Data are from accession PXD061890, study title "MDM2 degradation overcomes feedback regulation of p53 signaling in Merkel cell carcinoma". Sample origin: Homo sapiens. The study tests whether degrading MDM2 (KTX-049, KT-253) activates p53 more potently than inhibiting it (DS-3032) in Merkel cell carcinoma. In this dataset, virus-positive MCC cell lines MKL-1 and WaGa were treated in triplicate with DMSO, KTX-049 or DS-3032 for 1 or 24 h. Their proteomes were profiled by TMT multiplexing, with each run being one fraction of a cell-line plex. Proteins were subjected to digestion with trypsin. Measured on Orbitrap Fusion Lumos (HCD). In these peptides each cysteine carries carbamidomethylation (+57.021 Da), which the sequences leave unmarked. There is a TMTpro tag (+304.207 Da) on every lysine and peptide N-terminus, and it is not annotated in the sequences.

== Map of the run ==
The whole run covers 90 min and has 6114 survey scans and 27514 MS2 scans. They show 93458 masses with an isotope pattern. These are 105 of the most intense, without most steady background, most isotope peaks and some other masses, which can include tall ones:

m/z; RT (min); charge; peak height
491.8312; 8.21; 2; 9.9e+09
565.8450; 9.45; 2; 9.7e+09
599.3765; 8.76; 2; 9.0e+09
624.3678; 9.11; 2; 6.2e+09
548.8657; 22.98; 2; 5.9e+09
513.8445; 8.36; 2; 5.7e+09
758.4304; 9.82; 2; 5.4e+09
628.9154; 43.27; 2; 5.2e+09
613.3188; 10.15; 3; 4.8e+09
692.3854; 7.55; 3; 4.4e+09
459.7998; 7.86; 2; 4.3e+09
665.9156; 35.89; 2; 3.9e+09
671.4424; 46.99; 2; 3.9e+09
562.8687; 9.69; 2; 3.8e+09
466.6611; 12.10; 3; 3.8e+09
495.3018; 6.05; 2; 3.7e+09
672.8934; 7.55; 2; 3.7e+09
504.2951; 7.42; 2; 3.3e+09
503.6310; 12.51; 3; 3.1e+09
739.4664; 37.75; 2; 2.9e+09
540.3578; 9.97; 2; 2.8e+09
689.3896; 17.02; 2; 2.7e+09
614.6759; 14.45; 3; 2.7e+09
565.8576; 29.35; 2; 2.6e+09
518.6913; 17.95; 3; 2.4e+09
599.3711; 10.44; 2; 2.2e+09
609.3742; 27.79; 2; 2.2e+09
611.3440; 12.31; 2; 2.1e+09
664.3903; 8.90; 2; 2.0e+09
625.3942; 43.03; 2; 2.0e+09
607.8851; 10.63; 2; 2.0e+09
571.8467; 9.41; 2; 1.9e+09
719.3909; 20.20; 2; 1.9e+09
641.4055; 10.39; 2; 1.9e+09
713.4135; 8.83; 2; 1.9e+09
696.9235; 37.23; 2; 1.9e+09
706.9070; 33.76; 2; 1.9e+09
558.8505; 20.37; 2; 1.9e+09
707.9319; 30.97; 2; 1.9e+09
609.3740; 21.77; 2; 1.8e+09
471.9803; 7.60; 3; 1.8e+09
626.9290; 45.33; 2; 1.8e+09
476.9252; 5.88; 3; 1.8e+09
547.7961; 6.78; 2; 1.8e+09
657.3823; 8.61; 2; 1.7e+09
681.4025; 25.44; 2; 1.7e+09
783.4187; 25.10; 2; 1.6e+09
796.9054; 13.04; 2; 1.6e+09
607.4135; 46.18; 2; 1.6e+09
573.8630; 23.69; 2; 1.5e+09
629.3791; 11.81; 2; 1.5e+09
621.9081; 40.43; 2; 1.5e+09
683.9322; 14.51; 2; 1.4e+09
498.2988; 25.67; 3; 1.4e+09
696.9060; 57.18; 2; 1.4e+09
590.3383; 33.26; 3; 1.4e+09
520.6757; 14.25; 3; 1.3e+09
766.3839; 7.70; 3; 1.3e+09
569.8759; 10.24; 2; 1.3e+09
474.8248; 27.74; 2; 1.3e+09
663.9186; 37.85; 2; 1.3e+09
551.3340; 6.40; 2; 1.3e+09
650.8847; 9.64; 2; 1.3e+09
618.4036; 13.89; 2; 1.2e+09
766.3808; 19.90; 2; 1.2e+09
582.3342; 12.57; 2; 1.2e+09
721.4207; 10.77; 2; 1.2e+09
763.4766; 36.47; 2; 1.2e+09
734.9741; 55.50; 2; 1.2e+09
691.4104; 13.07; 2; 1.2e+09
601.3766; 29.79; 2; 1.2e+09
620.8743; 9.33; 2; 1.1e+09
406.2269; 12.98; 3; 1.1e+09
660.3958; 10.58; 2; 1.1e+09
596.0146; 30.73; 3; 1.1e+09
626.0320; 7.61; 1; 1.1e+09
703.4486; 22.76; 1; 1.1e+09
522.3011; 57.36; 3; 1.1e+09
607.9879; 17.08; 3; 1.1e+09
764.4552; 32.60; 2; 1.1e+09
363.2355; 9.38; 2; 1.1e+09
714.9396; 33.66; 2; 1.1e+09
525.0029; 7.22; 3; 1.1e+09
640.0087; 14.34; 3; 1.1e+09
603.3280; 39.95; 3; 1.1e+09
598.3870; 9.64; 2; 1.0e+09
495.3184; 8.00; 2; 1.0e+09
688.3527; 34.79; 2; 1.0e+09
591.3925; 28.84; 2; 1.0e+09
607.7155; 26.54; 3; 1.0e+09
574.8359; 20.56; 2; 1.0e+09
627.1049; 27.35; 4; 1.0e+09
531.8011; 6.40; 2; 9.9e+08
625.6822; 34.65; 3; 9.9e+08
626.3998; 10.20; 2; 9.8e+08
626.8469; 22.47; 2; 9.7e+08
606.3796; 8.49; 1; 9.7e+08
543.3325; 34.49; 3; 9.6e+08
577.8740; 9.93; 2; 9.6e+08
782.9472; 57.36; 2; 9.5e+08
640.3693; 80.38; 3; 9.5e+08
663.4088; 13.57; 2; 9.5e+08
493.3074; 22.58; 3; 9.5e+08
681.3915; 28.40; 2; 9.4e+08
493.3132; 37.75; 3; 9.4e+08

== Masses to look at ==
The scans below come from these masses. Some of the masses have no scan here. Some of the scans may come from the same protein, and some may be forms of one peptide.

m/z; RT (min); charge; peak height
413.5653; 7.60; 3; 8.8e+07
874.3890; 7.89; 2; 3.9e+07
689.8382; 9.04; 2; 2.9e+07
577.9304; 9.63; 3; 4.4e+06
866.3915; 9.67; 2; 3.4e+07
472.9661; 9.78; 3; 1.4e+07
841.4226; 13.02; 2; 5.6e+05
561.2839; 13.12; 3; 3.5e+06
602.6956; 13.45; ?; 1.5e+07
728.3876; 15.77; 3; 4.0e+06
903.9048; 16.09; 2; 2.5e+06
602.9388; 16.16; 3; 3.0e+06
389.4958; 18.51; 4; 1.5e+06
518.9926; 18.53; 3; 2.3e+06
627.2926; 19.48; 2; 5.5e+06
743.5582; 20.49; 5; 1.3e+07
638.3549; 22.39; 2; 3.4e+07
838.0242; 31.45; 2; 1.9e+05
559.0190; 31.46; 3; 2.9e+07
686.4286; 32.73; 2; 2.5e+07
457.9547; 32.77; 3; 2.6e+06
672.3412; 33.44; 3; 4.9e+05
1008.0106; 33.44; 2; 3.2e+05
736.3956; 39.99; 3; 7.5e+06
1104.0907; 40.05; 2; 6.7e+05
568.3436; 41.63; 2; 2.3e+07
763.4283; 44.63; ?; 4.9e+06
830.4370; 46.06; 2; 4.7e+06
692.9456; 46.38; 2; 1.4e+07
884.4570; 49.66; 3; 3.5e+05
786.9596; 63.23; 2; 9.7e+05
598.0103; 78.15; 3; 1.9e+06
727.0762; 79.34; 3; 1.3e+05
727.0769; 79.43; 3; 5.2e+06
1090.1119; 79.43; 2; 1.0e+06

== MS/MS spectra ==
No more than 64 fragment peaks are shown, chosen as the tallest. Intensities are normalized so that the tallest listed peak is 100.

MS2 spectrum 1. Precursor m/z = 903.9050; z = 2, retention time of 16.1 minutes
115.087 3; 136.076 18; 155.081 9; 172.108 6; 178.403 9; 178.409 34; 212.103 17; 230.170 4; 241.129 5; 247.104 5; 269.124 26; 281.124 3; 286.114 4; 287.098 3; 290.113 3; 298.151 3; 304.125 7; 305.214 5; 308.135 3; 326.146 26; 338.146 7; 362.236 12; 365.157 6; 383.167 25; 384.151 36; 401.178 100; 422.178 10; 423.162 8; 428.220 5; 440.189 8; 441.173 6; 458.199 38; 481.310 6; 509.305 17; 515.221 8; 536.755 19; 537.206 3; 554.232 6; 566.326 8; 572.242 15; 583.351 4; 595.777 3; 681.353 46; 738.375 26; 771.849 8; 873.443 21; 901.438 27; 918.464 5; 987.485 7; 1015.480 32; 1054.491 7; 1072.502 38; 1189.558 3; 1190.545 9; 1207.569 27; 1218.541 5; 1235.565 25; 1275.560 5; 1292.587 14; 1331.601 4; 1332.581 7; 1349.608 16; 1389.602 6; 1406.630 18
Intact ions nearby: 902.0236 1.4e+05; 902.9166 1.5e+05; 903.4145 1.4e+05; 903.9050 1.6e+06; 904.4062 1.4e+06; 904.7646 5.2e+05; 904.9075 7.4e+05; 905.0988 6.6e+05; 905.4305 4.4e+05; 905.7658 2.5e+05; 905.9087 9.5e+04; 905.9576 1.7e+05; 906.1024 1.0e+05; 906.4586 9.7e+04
What it could be:
  GFGDGYNGYGGGPGGGN | secure
Protein: Heterogeneous nuclear ribonucleoproteins A2/B1 (HNRNPA2B1, P22626)
Peak identities:
ion	m/z
Imm-Y	136.076
internal GP	155.081
internal GGP	212.103
y(3)	247.104
internal GGGP	269.124
y(4)-18	286.114
y(4)-17	287.098
y(4)	304.125
tag ion	305.214
b(1)	362.236
y(5)-17	384.151
y(5)	401.178
y(6)-17	441.173
y(6)	458.199
a(2)	481.310
b(2)	509.305
y(7)	515.221
b(3)	566.326
y(8)	572.242
b(4)	681.353
b(5)	738.375
a(6)	873.443
b(6)	901.438
a(7)	987.485
b(7)	1015.480
b(8)-18	1054.491
b(8)	1072.502
a(9)	1207.569
b(9)-17	1218.541
b(9)	1235.565
b(10)-17	1275.560
b(10)	1292.587
b(11)-18	1331.601
b(11)-17	1332.581
b(11)	1349.608
b(12)-17	1389.602
b(12)	1406.630

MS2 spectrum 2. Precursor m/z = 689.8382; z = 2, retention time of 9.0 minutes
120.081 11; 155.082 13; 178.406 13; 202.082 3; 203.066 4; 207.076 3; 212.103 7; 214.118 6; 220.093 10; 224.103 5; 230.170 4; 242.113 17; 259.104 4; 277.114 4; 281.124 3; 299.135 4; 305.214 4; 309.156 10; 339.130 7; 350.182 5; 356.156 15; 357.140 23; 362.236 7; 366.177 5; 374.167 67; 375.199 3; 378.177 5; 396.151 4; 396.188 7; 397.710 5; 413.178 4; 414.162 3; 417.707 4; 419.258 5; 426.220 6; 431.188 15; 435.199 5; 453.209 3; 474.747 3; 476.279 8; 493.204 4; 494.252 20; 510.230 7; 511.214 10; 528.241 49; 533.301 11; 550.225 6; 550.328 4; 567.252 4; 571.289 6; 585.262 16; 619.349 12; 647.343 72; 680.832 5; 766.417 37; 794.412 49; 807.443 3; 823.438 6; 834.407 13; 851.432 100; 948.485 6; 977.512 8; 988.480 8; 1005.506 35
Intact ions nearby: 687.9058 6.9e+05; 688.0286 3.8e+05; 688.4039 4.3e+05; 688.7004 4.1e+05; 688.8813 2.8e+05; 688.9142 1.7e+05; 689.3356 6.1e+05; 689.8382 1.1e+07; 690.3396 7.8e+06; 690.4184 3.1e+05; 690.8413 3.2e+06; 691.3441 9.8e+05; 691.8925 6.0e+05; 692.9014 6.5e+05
What it could be:
  GGGGNFGPGPGSN | secure
Protein: Heterogeneous nuclear ribonucleoproteins A2/B1 (HNRNPA2B1, P22626)
Peak identities:
ion	m/z
Imm-F	120.081
internal GP	155.082
y(2)-18	202.082
y(2)-17	203.066
internal GPG	212.103
y(2)	220.093
internal PGS-18	224.103
internal PGS	242.113
y(3)-18	259.104
y(3)	277.114
internal GPGS	299.135
tag ion	305.214
internal GPGP	309.156
y(4)-18	356.156
y(4)-17	357.140
b(1)	362.236
y(4)	374.167
internal PGPGS	396.188
y(5)-18	413.178
y(5)-17	414.162
b(2)	419.258
y(5)	431.188
b(3)	476.279
y(6)-18	510.230
y(6)-17	511.214
y(6)	528.241
b(4)	533.301
y(7)-18	567.252
y(7)	585.262
a(5)	619.349
b(5)	647.343
parent-18^2	680.832
a(6)	766.417
b(6)	794.412
a(7)	823.438
b(7)-17	834.407
b(7)	851.432
b(8)	948.485
a(9)	977.512
b(9)-17	988.480
b(9)	1005.506

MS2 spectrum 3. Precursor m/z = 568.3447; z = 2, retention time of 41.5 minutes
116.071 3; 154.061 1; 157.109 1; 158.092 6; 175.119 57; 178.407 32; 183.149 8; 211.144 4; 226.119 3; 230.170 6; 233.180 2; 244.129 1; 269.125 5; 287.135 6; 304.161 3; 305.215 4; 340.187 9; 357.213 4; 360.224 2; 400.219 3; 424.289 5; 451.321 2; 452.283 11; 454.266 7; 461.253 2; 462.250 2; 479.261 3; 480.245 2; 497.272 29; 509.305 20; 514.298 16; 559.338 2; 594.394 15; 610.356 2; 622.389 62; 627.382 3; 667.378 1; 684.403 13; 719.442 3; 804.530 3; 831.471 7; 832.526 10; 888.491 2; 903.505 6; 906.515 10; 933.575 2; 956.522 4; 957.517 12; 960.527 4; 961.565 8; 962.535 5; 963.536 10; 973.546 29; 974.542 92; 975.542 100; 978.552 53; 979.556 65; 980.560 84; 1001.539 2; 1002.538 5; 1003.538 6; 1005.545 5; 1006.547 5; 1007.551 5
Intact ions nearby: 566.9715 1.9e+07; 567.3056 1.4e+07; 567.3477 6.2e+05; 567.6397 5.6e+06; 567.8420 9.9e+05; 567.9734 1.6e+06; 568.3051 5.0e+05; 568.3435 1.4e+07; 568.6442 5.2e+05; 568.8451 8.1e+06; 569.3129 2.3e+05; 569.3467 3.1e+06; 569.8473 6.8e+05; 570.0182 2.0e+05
What it could be:
  FGIPIER | favoured
  FGLPLER | outside chance
Leucine and isoleucine cannot be told apart here.
Protein: Alanine--tRNA ligase, cytoplasmic (AARS1, P49588) (or a close relative)
Peak identities, taking the likeliest candidate:
ion	m/z
y(1)-18	157.109
y(1)-17	158.092
y(1)	175.119
y(2)-17	287.135
y(2)	304.161
tag ion	305.215
internal PIE	340.187
y(3)-17	400.219
a(1)	424.289
b(1)	452.283
y(4)-17	497.272
b(2)	509.305
y(4)	514.298
parent-18^2	559.338
a(3)	594.394
y(5)-17	610.356
b(3)	622.389
y(5)	627.382
y(6)-17	667.378
y(6)	684.403
b(4)	719.442
a(5)	804.530
b(5)	832.526
a(6)	933.575
b(6)	961.565

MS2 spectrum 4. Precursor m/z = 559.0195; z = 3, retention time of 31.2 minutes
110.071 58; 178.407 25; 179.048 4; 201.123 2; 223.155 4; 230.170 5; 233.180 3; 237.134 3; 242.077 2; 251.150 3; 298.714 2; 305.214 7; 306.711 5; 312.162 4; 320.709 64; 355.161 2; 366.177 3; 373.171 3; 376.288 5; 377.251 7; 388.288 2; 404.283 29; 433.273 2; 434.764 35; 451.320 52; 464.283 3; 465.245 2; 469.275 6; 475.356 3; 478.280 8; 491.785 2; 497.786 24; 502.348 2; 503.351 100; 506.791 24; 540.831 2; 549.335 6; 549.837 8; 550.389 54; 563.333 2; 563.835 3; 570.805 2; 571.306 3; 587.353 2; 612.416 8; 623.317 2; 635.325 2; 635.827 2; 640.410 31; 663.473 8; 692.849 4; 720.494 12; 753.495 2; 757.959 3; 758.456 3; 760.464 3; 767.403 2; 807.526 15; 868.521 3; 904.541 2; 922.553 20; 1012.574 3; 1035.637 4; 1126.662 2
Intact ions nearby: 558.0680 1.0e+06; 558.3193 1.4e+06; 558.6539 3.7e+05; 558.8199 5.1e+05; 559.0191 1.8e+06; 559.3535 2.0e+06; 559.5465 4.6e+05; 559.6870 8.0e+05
What it could be:
  VVHIDSGIVK | secure
Protein: Heat shock factor protein 2 (HSF2, Q03933)
Peak identities:
ion	m/z
Imm-H	110.071
internal HI-28	223.155
internal VH	237.134
internal HI	251.150
tag ion	305.214
b(3)^2	320.709
internal HID	366.177
internal IDSG	373.171
a(1)	376.288
b(4)^2	377.251
b(1)	404.283
b(5)^2	434.764
y(1)	451.320
internal VHID	465.245
b(6)-18^2	469.275
a(2)	475.356
b(6)^2	478.280
b(7)-18^2	497.786
b(2)	503.351
b(7)^2	506.791
y(2)	550.389
b(8)^2	563.333
a(3)	612.416
b(3)	640.410
y(3)	663.473
y(4)	720.494
b(4)	753.495
y(5)	807.526
b(5)	868.521
y(6)-18	904.541
y(6)	922.553
b(7)	1012.574
y(7)	1035.637

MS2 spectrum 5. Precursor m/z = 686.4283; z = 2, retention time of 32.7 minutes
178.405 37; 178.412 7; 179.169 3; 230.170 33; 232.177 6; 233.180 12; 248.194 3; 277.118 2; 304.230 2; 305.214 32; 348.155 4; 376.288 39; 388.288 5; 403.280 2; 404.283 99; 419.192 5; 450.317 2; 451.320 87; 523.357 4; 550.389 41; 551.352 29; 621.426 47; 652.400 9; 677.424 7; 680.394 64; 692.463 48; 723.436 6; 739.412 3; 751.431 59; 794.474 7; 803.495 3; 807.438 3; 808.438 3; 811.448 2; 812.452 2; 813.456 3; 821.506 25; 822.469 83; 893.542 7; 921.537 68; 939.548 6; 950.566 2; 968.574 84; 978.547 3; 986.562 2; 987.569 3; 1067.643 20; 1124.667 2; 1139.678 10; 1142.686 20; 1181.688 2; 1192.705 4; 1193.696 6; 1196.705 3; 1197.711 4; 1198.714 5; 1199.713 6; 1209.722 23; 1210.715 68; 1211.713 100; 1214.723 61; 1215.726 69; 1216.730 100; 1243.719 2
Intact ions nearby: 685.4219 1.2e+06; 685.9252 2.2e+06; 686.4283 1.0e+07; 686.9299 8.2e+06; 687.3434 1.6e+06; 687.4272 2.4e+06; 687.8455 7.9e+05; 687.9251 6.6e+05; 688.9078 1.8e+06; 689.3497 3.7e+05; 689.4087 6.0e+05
What it could be:
  VFEAAVK | secure
Protein: Beta-secretase 1 (BACE1, P56817)
Peak identities:
ion	m/z
internal FE	277.118
tag ion	305.214
internal FEA	348.155
a(1)	376.288
b(1)	404.283
internal FEAA	419.192
y(1)	451.320
a(2)	523.357
y(2)	550.389
b(2)	551.352
y(3)	621.426
a(3)	652.400
parent-18^2	677.424
b(3)	680.394
y(4)	692.463
a(4)	723.436
b(4)	751.431
a(5)	794.474
y(5)-18	803.495
y(5)	821.506
b(5)	822.469
a(6)	893.542
b(6)	921.537
y(6)-18	950.566
y(6)	968.574

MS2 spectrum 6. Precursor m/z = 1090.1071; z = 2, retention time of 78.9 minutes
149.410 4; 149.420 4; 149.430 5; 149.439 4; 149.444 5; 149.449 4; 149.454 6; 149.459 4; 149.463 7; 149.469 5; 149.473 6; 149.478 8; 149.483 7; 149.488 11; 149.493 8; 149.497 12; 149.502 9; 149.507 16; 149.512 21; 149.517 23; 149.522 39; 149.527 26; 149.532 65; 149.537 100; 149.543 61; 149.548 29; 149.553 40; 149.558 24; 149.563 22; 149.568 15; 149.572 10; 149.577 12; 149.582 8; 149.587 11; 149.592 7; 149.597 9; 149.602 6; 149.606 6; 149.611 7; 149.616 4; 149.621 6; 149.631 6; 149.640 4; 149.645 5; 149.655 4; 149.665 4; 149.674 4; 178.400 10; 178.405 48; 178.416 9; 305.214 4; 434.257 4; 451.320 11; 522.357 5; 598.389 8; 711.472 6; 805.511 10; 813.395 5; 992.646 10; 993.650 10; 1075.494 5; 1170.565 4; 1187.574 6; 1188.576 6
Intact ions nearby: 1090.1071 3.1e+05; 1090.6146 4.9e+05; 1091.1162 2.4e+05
What it could be:
  ETYDSSSLPALLFK | probable
Protein: Centromere protein U (CENPU, Q71F23)
Peak identities:
ion	m/z
tag ion	305.214
b(1)	434.257
y(1)	451.320
y(2)	598.389
y(3)	711.472
b(4)	813.395
y(6)	992.646
y(6) M+1	993.650
b(8)	1187.574
b(8) M+1	1188.576

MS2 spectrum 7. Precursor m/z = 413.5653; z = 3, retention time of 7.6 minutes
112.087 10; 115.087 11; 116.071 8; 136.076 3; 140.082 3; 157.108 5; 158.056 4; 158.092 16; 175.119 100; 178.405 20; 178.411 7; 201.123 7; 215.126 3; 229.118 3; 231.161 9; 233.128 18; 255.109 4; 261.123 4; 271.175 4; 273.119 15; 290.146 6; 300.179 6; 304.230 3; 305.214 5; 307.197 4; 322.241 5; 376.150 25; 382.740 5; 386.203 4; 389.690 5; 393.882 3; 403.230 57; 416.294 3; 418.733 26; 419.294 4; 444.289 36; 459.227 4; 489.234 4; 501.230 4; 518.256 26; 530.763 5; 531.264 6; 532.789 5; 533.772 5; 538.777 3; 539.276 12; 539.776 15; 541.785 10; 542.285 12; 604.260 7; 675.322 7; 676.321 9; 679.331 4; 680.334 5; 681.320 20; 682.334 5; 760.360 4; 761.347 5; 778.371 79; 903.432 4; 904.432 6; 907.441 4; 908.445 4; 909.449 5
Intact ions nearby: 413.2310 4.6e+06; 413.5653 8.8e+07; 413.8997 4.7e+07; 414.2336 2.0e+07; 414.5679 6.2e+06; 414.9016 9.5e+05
What it could be:
  RPYDLDR | secure
Protein: Scaffold attachment factor B1 (SAFB, Q15424) (or a close relative)
Peak identities:
ion	m/z
Imm-R-17	112.087
Imm-Y	136.076
y(1)-18	157.108
y(1)-17	158.092
y(1)	175.119
internal DL-28	201.123
internal DL	229.118
b(1)^2	231.161
internal PY-28	233.128
internal PY	261.123
b(2)-17^2	271.175
y(2)-17	273.119
y(2)	290.146
tag ion	305.214
internal PYD	376.150
y(3)-17	386.203
y(6)^2	389.690
y(3)	403.230
b(4)^2	418.733
internal PYDL	489.234
y(4)-17	501.230
y(4)	518.256
b(6)^2	532.789
internal PYDLD	604.260
y(5)	681.320
y(6)-18	760.360
y(6)-17	761.347
y(6)	778.371

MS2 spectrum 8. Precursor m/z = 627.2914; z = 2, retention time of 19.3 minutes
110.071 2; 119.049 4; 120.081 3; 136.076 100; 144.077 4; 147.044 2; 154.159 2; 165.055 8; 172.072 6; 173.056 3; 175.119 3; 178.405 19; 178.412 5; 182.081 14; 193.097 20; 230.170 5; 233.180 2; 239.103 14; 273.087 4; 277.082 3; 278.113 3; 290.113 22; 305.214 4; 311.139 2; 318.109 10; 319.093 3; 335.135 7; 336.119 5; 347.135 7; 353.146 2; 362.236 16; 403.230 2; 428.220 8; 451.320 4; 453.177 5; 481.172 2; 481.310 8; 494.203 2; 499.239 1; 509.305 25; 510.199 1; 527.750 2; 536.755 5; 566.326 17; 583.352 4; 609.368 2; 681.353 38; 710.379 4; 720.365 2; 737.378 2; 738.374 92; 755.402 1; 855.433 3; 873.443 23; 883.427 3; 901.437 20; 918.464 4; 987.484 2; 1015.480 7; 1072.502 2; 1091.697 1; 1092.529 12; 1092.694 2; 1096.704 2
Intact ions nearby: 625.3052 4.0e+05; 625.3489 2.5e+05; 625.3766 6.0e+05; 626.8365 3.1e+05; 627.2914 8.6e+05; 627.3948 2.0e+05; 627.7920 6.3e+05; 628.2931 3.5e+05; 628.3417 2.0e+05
Compared with scan 1, this peptide measures about 553.23 Da lighter. Recurring here: that scan's b(1), b(2), b(3), b(4), b(5), b(6), b(7) and b(8).
What it could be:
  GFGDGYNGY | secure
Protein: Heterogeneous nuclear ribonucleoproteins A2/B1 (HNRNPA2B1, P22626)
Peak identities:
ion	m/z
Imm-F	120.081
Imm-Y	136.076
internal NG-28	144.077
internal NG	172.072
internal GD	173.056
y(1)	182.081
y(2)	239.103
internal YN	278.113
tag ion	305.214
y(3)-18	335.135
y(3)-17	336.119
y(3)	353.146
b(1)	362.236
a(2)	481.310
b(2)	509.305
b(3)	566.326
b(4)	681.353
a(5)	710.379
b(5)-18	720.365
b(5)	738.374
a(6)	873.443
b(6)-18	883.427
b(6)	901.437
a(7)	987.484
b(7)	1015.480
b(8)	1072.502

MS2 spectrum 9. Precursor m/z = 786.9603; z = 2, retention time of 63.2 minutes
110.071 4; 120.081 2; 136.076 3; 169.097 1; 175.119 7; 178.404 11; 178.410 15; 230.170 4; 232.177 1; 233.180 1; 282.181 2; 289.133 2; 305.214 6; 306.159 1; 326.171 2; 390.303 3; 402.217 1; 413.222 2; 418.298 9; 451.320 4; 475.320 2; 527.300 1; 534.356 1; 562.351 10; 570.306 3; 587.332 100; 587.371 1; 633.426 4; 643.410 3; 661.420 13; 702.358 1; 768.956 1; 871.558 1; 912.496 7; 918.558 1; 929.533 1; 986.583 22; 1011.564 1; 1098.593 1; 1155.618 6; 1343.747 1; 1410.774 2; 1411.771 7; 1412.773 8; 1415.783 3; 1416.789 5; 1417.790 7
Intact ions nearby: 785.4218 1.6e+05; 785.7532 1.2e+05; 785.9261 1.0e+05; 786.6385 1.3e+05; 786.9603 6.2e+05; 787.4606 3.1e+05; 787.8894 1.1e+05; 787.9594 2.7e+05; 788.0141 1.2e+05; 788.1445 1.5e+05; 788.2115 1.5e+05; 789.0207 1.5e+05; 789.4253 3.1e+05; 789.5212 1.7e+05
What it could be:
  LGSVPLDPALMR | secure
Protein: Cytosolic Fe-S cluster assembly factor NUBP2 (NUBP2, Q9Y5Y2)
Peak identities:
ion	m/z
internal PA	169.097
y(1)	175.119
internal PAL	282.181
y(2)-17	289.133
tag ion	305.214
y(2)	306.159
internal PLD	326.171
a(1)	390.303
y(3)-17	402.217
internal PALM	413.222
b(1)	418.298
b(2)	475.320
a(3)	534.356
b(3)	562.351
y(5)-17	570.306
y(5)	587.332
a(4)	633.426
b(4)-18	643.410
b(4)	661.420
y(6)	702.358
b(6)	871.558
y(8)	912.496
b(7)	986.583
y(9)	1011.564
y(10)	1098.593
y(11)	1155.618

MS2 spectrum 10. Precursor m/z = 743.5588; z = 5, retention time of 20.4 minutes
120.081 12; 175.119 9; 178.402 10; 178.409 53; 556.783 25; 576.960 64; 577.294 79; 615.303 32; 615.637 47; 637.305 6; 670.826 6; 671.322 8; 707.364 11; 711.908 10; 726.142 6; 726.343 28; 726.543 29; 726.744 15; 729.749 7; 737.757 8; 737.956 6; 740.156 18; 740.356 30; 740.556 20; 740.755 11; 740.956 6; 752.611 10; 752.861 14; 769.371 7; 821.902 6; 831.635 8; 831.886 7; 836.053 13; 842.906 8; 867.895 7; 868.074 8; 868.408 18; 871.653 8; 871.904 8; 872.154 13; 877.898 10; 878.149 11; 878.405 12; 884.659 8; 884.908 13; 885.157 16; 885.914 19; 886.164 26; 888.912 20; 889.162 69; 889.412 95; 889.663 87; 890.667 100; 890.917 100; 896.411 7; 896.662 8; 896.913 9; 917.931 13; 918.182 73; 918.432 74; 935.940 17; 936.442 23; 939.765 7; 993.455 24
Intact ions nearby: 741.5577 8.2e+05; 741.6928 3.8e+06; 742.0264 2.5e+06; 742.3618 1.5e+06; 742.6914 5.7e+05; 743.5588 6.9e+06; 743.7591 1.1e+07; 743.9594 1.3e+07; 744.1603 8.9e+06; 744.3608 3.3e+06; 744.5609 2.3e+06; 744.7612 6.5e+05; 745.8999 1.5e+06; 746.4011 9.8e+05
What it could be: unidentified

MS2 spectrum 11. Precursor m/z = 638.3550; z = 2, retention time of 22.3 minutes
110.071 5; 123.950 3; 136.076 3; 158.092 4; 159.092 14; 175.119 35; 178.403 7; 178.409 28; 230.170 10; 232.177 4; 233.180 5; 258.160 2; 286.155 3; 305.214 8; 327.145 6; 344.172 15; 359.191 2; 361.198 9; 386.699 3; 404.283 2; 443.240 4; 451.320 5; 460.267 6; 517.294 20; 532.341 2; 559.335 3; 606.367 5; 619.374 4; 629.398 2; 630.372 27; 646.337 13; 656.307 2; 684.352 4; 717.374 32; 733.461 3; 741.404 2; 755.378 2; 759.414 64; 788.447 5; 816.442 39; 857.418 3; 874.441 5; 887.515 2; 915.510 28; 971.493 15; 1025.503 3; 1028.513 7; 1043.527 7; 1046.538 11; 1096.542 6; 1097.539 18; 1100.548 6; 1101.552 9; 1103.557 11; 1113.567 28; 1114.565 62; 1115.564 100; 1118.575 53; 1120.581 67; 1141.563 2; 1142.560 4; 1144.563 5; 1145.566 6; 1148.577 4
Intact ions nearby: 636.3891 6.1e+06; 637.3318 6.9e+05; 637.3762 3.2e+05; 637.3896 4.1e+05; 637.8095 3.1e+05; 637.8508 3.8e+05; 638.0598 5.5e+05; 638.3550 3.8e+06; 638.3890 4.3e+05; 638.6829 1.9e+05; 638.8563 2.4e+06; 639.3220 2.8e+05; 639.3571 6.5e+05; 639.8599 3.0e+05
What it could be:
  PDEAVVWR | secure
Protein: Cytosolic Fe-S cluster assembly factor NUBP2 (NUBP2, Q9Y5Y2)
Peak identities:
ion	m/z
y(1)-17	158.092
Imm-W	159.092
y(1)	175.119
tag ion	305.214
y(2)-17	344.172
y(2)	361.198
y(3)-17	443.240
y(3)	460.267
b(2)	517.294
y(4)	559.335
y(5)	630.372
b(3)	646.337
b(4)	717.374
y(6)-18	741.404
y(6)	759.414
a(5)	788.447
b(5)	816.442
y(7)-17	857.418
y(7)	874.441
a(6)	887.515
b(6)	915.510

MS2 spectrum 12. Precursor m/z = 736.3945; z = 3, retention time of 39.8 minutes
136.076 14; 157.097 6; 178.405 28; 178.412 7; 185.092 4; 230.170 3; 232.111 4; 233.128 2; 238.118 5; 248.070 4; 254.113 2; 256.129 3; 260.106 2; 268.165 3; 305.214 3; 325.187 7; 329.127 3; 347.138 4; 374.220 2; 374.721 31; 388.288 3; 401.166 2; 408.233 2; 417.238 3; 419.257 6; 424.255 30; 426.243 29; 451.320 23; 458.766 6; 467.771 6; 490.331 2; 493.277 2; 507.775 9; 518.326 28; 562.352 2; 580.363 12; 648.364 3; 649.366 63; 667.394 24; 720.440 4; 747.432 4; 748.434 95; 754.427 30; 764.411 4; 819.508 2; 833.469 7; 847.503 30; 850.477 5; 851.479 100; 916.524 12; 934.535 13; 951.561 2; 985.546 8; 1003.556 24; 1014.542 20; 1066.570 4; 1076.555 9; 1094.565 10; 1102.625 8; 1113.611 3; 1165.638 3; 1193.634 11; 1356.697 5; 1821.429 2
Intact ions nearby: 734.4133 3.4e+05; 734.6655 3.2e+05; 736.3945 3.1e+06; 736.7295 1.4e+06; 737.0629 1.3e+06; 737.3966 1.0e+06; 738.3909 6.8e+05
What it could be:
  NVMVVSCVYPSSEK | secure
Protein: Serine/threonine-protein phosphatase 4 regulatory subunit 2 (PPP4R2, Q9NY27)
Peak identities:
ion	m/z
Imm-Y	136.076
internal PS-28	157.097
internal PS	185.092
internal CV-28	232.111
internal SC	248.070
internal CV	260.106
tag ion	305.214
internal VSC-18	329.127
internal VSC	347.138
internal PSSE	401.166
y(5)-18^2	417.238
b(1)	419.257
y(5)^2	426.243
y(1)	451.320
a(2)	490.331
y(6)^2	507.775
b(2)	518.326
y(2)-18	562.352
y(2)	580.363
b(3)	649.366
y(3)	667.394
a(4)	720.440
b(4)	748.434
y(4)	754.427
a(5)	819.508
y(5)-18	833.469
b(5)	847.503
y(5)	851.479
b(6)-18	916.524
b(6)	934.535
y(6)	1014.542
a(7)	1066.570
b(7)-18	1076.555
b(7)	1094.565
y(7)	1113.611
a(8)	1165.638
b(8)	1193.634
b(9)	1356.697

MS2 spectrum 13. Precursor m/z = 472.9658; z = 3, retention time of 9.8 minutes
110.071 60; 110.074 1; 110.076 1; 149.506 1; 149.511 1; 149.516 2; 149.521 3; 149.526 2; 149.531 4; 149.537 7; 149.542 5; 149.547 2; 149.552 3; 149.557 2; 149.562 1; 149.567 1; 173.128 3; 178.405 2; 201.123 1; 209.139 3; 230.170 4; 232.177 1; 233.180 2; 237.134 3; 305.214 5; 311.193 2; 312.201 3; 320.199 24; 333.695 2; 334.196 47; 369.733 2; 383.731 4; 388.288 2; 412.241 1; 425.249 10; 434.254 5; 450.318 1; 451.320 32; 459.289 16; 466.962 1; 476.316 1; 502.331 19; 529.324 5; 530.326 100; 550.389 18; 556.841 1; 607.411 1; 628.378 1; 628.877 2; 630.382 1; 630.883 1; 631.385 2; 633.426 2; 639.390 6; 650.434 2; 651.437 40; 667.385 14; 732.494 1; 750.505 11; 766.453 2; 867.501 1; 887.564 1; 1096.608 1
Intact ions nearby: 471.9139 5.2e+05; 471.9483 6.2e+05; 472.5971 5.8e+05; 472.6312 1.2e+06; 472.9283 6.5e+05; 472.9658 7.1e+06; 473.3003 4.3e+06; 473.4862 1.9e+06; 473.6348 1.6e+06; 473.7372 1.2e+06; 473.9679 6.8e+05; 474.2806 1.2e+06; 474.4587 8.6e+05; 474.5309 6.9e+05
What it could be:
  PGAHVTVK | secure
Protein: Heterogeneous nuclear ribonucleoproteins A2/B1 (HNRNPA2B1, P22626)
Peak identities:
ion	m/z
Imm-H	110.071
internal VT-28	173.128
internal VT	201.123
internal HV-28	209.139
internal HV	237.134
tag ion	305.214
b(4)^2	334.196
b(5)^2	383.731
b(6)-18^2	425.249
b(6)^2	434.254
y(1)	451.320
b(2)	459.289
parent-18^3	466.962
a(3)	502.331
b(3)	530.326
y(2)	550.389
y(3)-18	633.426
a(4)	639.390
y(3)	651.437
b(4)	667.385
y(4)-18	732.494
y(4)	750.505
b(5)	766.453
b(6)	867.501
y(5)	887.564

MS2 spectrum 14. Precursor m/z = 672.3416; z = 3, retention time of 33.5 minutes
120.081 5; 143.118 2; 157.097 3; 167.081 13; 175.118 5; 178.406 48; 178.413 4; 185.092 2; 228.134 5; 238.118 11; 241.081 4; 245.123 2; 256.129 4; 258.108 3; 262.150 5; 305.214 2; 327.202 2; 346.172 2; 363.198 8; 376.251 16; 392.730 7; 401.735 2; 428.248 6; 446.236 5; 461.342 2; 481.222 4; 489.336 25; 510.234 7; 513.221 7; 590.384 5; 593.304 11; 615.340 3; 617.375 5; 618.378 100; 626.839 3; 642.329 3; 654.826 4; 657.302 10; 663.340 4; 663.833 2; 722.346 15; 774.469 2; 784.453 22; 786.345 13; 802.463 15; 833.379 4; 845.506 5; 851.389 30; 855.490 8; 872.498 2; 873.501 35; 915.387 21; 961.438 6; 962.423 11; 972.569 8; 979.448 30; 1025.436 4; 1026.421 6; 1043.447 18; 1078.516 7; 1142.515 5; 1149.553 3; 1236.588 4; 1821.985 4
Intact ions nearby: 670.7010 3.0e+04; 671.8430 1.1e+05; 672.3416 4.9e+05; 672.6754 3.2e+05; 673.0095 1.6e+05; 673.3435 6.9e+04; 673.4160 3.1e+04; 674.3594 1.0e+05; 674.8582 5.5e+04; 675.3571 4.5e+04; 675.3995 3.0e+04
What it could be:
  ALEPSAVQEEFM(+15.99)TSR | secure
Protein: DNA polymerase subunit gamma-1 (POLG, P54098)
Peak identities:
ion	m/z
Imm-F	120.081
internal PS-28	157.097
internal PS-18	167.081
y(1)	175.118
internal PS	185.092
internal VQ	228.134
internal PSA-18	238.118
y(2)-17	245.123
internal PSA	256.129
internal QE	258.108
y(2)	262.150
tag ion	305.214
y(3)-17	346.172
y(3)	363.198
b(1)	376.251
y(4)-64	446.236
a(2)	461.342
b(2)	489.336
y(4)	510.234
y(8)-18^2	513.221
a(3)	590.384
y(5)-64	593.304
b(3)	618.378
y(5)	657.302
y(6)-64	722.346
a(5)	774.469
b(5)-18	784.453
y(6)	786.345
b(5)	802.463
a(6)	845.506
y(7)-64	851.389
b(6)-18	855.490
b(6)	873.501
y(7)	915.387
b(7)	972.569
y(8)-64	979.448
y(8)-18	1025.436
y(8)-17	1026.421
y(8)	1043.447
y(9)-64	1078.516
y(9)	1142.515
y(10)-64	1149.553
y(11)-64	1236.588

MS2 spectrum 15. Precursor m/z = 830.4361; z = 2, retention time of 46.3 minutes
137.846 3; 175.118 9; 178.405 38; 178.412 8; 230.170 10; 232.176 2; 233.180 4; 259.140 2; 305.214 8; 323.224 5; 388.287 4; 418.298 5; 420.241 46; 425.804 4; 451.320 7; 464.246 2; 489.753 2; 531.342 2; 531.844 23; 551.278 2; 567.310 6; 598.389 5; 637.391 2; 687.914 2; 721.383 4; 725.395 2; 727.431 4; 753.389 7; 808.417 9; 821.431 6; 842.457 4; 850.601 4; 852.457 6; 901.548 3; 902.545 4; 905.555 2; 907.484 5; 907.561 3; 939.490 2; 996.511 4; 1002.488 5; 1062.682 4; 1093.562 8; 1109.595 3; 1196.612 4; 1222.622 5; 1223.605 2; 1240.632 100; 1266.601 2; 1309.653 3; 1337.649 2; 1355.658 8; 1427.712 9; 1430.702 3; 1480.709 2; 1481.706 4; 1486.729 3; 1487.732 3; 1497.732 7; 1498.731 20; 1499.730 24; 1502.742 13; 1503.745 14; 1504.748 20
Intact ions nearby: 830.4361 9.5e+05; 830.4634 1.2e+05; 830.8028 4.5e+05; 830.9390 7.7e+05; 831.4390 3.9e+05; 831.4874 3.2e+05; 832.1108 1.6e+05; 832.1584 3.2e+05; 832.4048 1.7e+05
What it could be:
  N(+0.98)FWVSGLSSTTR | secure
Protein: Scaffold attachment factor B1 (SAFB, Q15424)
Peak identities:
ion	m/z
y(1)	175.118
y(2)-17	259.140
tag ion	305.214
b(1)	420.241
y(4)	464.246
y(5)	551.278
b(2)	567.310
y(7)	721.383
a(3)	725.395
b(3)	753.389
y(8)	808.417
parent-18^2	821.431
b(4)	852.457
y(9)	907.484
b(5)	939.490
b(6)	996.511
y(10)	1093.562
b(7)	1109.595
y(11)-18	1222.622
y(11)-17	1223.605
y(11)	1240.632

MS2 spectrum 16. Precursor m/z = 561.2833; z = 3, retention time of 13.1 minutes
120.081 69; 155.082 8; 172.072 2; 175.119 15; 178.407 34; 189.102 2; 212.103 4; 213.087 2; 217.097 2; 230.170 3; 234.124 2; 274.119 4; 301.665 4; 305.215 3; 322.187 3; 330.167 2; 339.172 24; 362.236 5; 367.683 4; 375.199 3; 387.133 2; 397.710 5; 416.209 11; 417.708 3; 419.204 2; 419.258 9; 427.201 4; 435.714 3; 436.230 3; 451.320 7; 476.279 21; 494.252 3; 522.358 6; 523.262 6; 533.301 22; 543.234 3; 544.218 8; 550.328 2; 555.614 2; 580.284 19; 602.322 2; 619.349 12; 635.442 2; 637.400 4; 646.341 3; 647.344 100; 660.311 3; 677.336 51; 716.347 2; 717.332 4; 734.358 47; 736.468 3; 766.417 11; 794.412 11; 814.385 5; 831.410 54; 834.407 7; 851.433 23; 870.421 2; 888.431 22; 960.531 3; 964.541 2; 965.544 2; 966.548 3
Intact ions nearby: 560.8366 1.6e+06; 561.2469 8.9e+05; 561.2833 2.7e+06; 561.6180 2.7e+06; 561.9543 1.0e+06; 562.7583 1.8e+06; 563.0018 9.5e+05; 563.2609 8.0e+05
Relative to scan 2, this peptide measures about 303.17 Da heavier. Shared peaks include scan 2's b(1), b(2), b(3), b(4), b(5), b(6) and b(7). Shifted by that mass: that scan's y(2) to 523.262 (y(4) here), y(3) to 580.284 (y(5) here), y(4) to 677.336 (y(6) here), y(5) to 734.358 (y(7) here), y(6) to 831.410 (y(8) here).
What it could be:
  GGGGNFGPGPGSNFR | secure
Protein: Heterogeneous nuclear ribonucleoproteins A2/B1 (HNRNPA2B1, P22626)
Peak identities:
ion	m/z
Imm-F	120.081
internal GP	155.082
internal GN	172.072
y(1)	175.119
internal GPG	212.103
tag ion	305.215
y(2)	322.187
y(6)-18^2	330.167
y(6)^2	339.172
b(1)	362.236
y(7)^2	367.683
y(8)^2	416.209
y(3)-17	419.204
b(2)	419.258
y(9)-18^2	435.714
y(3)	436.230
b(3)	476.279
y(4)	523.262
b(4)	533.301
parent-17^3	555.614
y(5)	580.284
a(5)	619.349
b(5)	647.344
y(6)-17	660.311
y(6)	677.336
y(7)-18	716.347
y(7)-17	717.332
y(7)	734.358
a(6)	766.417
b(6)	794.412
y(8)-17	814.385
y(8)	831.410
b(7)-17	834.407
b(7)	851.433
y(9)-18	870.421
y(9)	888.431

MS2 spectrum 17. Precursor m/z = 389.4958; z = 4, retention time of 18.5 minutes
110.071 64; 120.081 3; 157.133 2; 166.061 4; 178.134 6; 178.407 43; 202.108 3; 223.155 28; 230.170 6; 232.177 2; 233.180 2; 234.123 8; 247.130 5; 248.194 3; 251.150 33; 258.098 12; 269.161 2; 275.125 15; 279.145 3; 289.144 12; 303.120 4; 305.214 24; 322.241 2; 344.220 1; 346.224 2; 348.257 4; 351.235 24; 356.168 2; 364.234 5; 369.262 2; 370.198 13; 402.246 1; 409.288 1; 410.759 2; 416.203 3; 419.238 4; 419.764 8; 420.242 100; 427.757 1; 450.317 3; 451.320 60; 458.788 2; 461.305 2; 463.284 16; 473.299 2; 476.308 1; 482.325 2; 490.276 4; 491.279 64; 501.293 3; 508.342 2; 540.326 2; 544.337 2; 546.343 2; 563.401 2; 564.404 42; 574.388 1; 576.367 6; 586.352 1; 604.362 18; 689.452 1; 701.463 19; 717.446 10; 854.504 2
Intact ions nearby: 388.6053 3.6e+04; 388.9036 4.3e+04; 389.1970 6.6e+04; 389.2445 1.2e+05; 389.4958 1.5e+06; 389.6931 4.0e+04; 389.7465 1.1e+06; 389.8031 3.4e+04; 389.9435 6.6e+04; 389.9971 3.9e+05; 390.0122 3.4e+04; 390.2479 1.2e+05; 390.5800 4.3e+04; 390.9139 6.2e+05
What it could be:
  DALLHHIK | secure
Protein: Bridge-like lipid transfer protein family member 3B (BLTP3B, A0JNW5)
Peak identities:
ion	m/z
Imm-H	110.071
internal LH-28	223.155
internal HH-28	247.130
internal LH	251.150
internal HH	275.125
tag ion	305.214
y(3)^2	351.235
internal LLH	364.234
y(4)^2	419.764
b(1)	420.242
b(5)^2	427.757
y(1)	451.320
a(2)	463.284
y(5)^2	476.308
b(2)	491.279
internal LLHH	501.293
y(2)	564.404
a(3)	576.367
b(3)-18	586.352
b(3)	604.362
a(4)	689.452
y(3)	701.463
b(4)	717.446
b(5)	854.504

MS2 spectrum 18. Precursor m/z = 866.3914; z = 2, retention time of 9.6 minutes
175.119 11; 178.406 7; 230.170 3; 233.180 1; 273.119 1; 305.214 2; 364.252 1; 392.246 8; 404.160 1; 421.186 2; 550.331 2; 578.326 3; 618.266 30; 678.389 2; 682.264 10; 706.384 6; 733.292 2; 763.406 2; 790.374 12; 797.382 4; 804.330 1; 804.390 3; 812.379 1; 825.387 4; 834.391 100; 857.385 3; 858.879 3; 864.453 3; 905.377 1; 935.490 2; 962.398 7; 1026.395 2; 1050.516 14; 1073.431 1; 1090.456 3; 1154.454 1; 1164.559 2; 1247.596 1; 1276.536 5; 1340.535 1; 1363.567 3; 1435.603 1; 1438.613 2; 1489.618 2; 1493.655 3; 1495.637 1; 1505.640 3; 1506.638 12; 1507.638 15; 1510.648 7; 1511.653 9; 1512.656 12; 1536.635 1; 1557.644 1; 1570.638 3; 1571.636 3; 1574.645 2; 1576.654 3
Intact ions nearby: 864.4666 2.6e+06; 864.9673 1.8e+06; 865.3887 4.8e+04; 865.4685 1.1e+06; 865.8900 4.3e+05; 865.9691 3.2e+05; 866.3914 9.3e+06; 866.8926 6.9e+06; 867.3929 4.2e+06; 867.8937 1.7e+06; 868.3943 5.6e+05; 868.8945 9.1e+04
What it could be:
  SWQGTADGGM(+15.99)MDR | secure
Protein: Scaffold attachment factor B1 (SAFB, Q15424)
Peak identities:
ion	m/z
y(1)	175.119
y(2)-17	273.119
tag ion	305.214
a(1)	364.252
b(1)	392.246
y(3)-17	404.160
y(3)	421.186
a(2)	550.331
b(2)	578.326
y(6)-64	618.266
a(3)	678.389
y(6)	682.264
b(3)	706.384
y(7)-64	733.292
b(4)	763.406
y(8)-64	804.330
parent-64^2	834.391
parent-18^2	857.385
b(5)	864.453
y(9)-64	905.377
b(6)	935.490
y(10)-64	962.398
y(10)	1026.395
b(7)	1050.516
y(11)-64	1090.456
y(11)	1154.454
b(9)	1164.559
b(10)-64	1247.596
y(12)-64	1276.536
y(12)	1340.535
b(12)-64	1493.655

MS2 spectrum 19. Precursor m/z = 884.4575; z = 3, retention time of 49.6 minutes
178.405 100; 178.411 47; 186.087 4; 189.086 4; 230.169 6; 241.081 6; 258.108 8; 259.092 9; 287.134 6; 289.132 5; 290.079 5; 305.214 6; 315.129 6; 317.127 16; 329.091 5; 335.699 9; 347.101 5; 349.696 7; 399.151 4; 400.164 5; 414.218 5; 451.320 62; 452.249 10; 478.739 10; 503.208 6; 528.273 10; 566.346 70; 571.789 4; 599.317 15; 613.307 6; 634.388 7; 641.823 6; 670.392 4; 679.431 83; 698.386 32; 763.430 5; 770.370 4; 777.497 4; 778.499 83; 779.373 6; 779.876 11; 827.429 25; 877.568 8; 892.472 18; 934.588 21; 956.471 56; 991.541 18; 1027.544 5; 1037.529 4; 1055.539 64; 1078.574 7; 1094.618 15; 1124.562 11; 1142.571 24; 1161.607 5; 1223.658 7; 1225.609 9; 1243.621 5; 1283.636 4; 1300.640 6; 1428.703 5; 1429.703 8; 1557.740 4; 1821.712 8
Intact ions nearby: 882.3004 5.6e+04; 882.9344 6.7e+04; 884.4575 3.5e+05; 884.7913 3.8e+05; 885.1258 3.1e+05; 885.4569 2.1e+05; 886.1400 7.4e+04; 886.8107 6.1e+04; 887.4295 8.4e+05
What it could be:
  M(+15.99)FVEEVSTGQECGVVLDK | secure
Protein: Alanine--tRNA ligase, cytoplasmic (AARS1, P49588)
Peak identities:
ion	m/z
internal GQ	186.087
internal ST	189.086
internal EE-18	241.081
internal QE	258.108
internal EE	259.092
internal TGQ	287.134
internal EC	290.079
tag ion	305.214
internal GQE	315.129
internal CGV	317.127
internal ECG-18	329.091
internal ECG	347.101
y(1)	451.320
b(1)	452.249
y(2)	566.346
b(2)	599.317
b(3)-64	634.388
a(3)	670.392
y(3)	679.431
b(3)	698.386
b(4)-64	763.430
y(4)	778.499
b(4)	827.429
y(5)	877.568
b(5)-64	892.472
y(6)	934.588
b(5)	956.471
b(6)-64	991.541
a(6)	1027.544
b(6)-18	1037.529
b(6)	1055.539
b(7)-64	1078.574
y(7)	1094.618
b(7)-18	1124.562
b(7)	1142.571
y(8)	1223.658
b(8)-18	1225.609
b(8)	1243.621
b(9)	1300.640
b(10)	1428.703
b(10) M+1	1429.703
b(11)	1557.740

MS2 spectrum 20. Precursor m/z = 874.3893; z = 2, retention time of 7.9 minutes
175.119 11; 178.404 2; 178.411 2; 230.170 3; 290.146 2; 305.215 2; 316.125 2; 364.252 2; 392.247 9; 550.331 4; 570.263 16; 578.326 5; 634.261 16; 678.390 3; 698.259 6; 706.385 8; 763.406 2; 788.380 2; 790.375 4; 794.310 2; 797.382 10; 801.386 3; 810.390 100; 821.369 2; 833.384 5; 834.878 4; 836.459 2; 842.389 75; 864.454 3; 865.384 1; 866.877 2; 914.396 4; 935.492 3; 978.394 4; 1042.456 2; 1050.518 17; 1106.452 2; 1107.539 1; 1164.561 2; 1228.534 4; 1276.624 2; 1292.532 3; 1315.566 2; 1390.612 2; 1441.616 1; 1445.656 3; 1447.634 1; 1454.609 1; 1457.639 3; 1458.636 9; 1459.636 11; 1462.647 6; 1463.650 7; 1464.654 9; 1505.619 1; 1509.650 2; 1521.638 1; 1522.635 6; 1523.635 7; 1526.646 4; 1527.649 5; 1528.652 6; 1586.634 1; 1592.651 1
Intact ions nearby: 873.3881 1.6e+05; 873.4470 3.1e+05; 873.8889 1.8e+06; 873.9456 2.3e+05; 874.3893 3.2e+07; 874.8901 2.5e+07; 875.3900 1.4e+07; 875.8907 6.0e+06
Compared with scan 18, the neutral mass is about 16.00 Da heavier. Shared peaks include scan 18's b(2), b(3), b(4), b(5), b(6), b(7), b(9) and y(1). Shifted by that mass: scan 18's y(6) to 698.259.
What it could be:
  SWQGTADGGM(+15.99)M(+15.99)DR | secure
Protein: Scaffold attachment factor B1 (SAFB, Q15424)
Peak identities:
ion	m/z
y(1)	175.119
y(2)	290.146
tag ion	305.215
a(1)	364.252
b(1)	392.247
a(2)	550.331
b(2)	578.326
y(6)-64	634.261
a(3)	678.390
y(6)	698.259
b(3)	706.385
b(4)	763.406
a(5)	836.459
parent-64^2	842.389
b(5)	864.454
parent-18^2	865.384
b(6)	935.492
y(10)-64	978.394
b(7)	1050.518
y(11)-64	1106.452
b(8)	1107.539
b(9)	1164.561
y(12)-64	1292.532
b(11)-17	1441.616
b(11)	1458.636
b(11) M+1	1459.636

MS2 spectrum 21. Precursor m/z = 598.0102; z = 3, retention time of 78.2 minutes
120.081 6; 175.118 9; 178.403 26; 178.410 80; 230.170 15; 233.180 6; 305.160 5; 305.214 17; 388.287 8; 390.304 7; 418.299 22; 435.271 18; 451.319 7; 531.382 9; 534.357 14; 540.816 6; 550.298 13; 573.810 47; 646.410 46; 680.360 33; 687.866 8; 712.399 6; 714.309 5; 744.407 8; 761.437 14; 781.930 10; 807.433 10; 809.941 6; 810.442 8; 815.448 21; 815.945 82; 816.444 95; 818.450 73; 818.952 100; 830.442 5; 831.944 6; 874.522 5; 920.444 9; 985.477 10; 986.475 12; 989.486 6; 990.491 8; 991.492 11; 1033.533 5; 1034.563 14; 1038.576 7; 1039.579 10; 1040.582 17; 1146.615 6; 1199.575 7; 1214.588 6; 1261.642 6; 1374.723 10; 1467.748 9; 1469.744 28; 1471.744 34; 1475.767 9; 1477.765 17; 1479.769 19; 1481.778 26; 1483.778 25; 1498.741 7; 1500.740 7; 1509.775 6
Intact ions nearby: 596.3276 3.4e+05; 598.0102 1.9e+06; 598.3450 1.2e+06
What it could be:
  ILDILGETCK, carrying a sodium ion in place of a proton (+21.982 Da) at an undetermined site | probable
Protein: Scaffold attachment factor B1 (SAFB, Q15424) (or a close relative)
Peak identities:
ion	m/z
tag ion	305.214
a(1)	390.304
b(1)	418.299
y(1)	451.319
b(2)	531.382
y(7)^2	573.810
b(3)	646.410
y(9)^2	687.866
y(3)	712.399
y(5)	920.444
y(6)	1033.533
y(7)	1146.615
y(8)	1261.642
y(9)	1374.723

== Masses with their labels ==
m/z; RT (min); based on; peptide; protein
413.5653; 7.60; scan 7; RPYDLDR; SAFB (or a close relative)
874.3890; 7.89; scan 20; SWQGTADGGM(+15.99)M(+15.99)DR; SAFB
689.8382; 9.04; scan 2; GGGGNFGPGPGSN; HNRNPA2B1
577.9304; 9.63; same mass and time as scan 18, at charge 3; SWQGTADGGM(+15.99)MDR; SAFB
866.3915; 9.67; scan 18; SWQGTADGGM(+15.99)MDR; SAFB
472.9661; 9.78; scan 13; PGAHVTVK; HNRNPA2B1
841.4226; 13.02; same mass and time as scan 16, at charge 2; GGGGNFGPGPGSNFR; HNRNPA2B1
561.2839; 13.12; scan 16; GGGGNFGPGPGSNFR; HNRNPA2B1
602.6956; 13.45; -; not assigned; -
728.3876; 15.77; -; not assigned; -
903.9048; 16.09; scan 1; GFGDGYNGYGGGPGGGN; HNRNPA2B1
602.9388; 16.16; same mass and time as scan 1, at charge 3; GFGDGYNGYGGGPGGGN; HNRNPA2B1
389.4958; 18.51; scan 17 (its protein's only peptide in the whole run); DALLHHIK; BLTP3B (rests on one peptide)
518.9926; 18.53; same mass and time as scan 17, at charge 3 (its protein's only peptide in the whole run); DALLHHIK; BLTP3B (rests on one peptide)
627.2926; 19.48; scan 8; GFGDGYNGY; HNRNPA2B1
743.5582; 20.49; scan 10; not assigned; -
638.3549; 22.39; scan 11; PDEAVVWR; NUBP2
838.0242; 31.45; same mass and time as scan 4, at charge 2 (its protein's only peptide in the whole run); VVHIDSGIVK; HSF2 (rests on one peptide)
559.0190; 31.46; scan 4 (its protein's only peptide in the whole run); VVHIDSGIVK; HSF2 (rests on one peptide)
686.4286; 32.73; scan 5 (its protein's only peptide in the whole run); VFEAAVK; BACE1 (rests on one peptide)
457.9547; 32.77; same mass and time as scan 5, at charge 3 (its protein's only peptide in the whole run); VFEAAVK; BACE1 (rests on one peptide)
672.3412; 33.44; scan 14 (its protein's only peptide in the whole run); ALEPSAVQEEFM(+15.99)TSR; POLG (rests on one peptide)
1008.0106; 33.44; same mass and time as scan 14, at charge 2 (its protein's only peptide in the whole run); ALEPSAVQEEFM(+15.99)TSR; POLG (rests on one peptide)
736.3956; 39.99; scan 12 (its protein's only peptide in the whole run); NVMVVSCVYPSSEK; PPP4R2 (rests on one peptide)
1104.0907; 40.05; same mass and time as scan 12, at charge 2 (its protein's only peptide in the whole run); NVMVVSCVYPSSEK; PPP4R2 (rests on one peptide)
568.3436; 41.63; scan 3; FGIPIER (I or L uncertain); AARS1 (or a close relative)
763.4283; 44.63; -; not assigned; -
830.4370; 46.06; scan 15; N(+0.98)FWVSGLSSTTR; SAFB
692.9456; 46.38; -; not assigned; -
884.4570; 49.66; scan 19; M(+15.99)FVEEVSTGQECGVVLDK; AARS1
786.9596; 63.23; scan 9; LGSVPLDPALMR; NUBP2
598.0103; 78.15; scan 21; ILDILGETCK, carrying a sodium ion in place of a proton (+21.982 Da) at an undetermined site; SAFB (or a close relative)
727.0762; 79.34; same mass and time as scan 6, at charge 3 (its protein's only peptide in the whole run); ETYDSSSLPALLFK; CENPU (rests on one peptide)
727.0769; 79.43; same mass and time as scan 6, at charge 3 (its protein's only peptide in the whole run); ETYDSSSLPALLFK; CENPU (rests on one peptide)
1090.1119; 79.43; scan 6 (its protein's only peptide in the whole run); ETYDSSSLPALLFK; CENPU (rests on one peptide)

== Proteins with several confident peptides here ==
- Scans 1, 2, 8, 13 and 16: 5 peptides of Heterogeneous nuclear ribonucleoproteins A2/B1 (HNRNPA2B1, P22626). These scans cover residues 105-112, 214-228 and 239-255 of its 353 residues.
- Scans 3 and 19: 2 peptides of Alanine--tRNA ligase, cytoplasmic (AARS1, P49588). These scans cover residues 126-132 and 514-531 of its 968 residues. 1 of the peptides could also come from a close relative.
- Scans 7, 15, 18, 20 and 21: 4 peptides of Scaffold attachment factor B1 (SAFB, Q15424). These scans cover residues 217-226, 407-418, 712-718 and 832-844 of its 915 residues. 2 of the peptides could also come from a close relative.
- Scans 9 and 11: 2 peptides of Cytosolic Fe-S cluster assembly factor NUBP2 (NUBP2, Q9Y5Y2). These scans cover residues 99-106 and 223-234 of its 271 residues.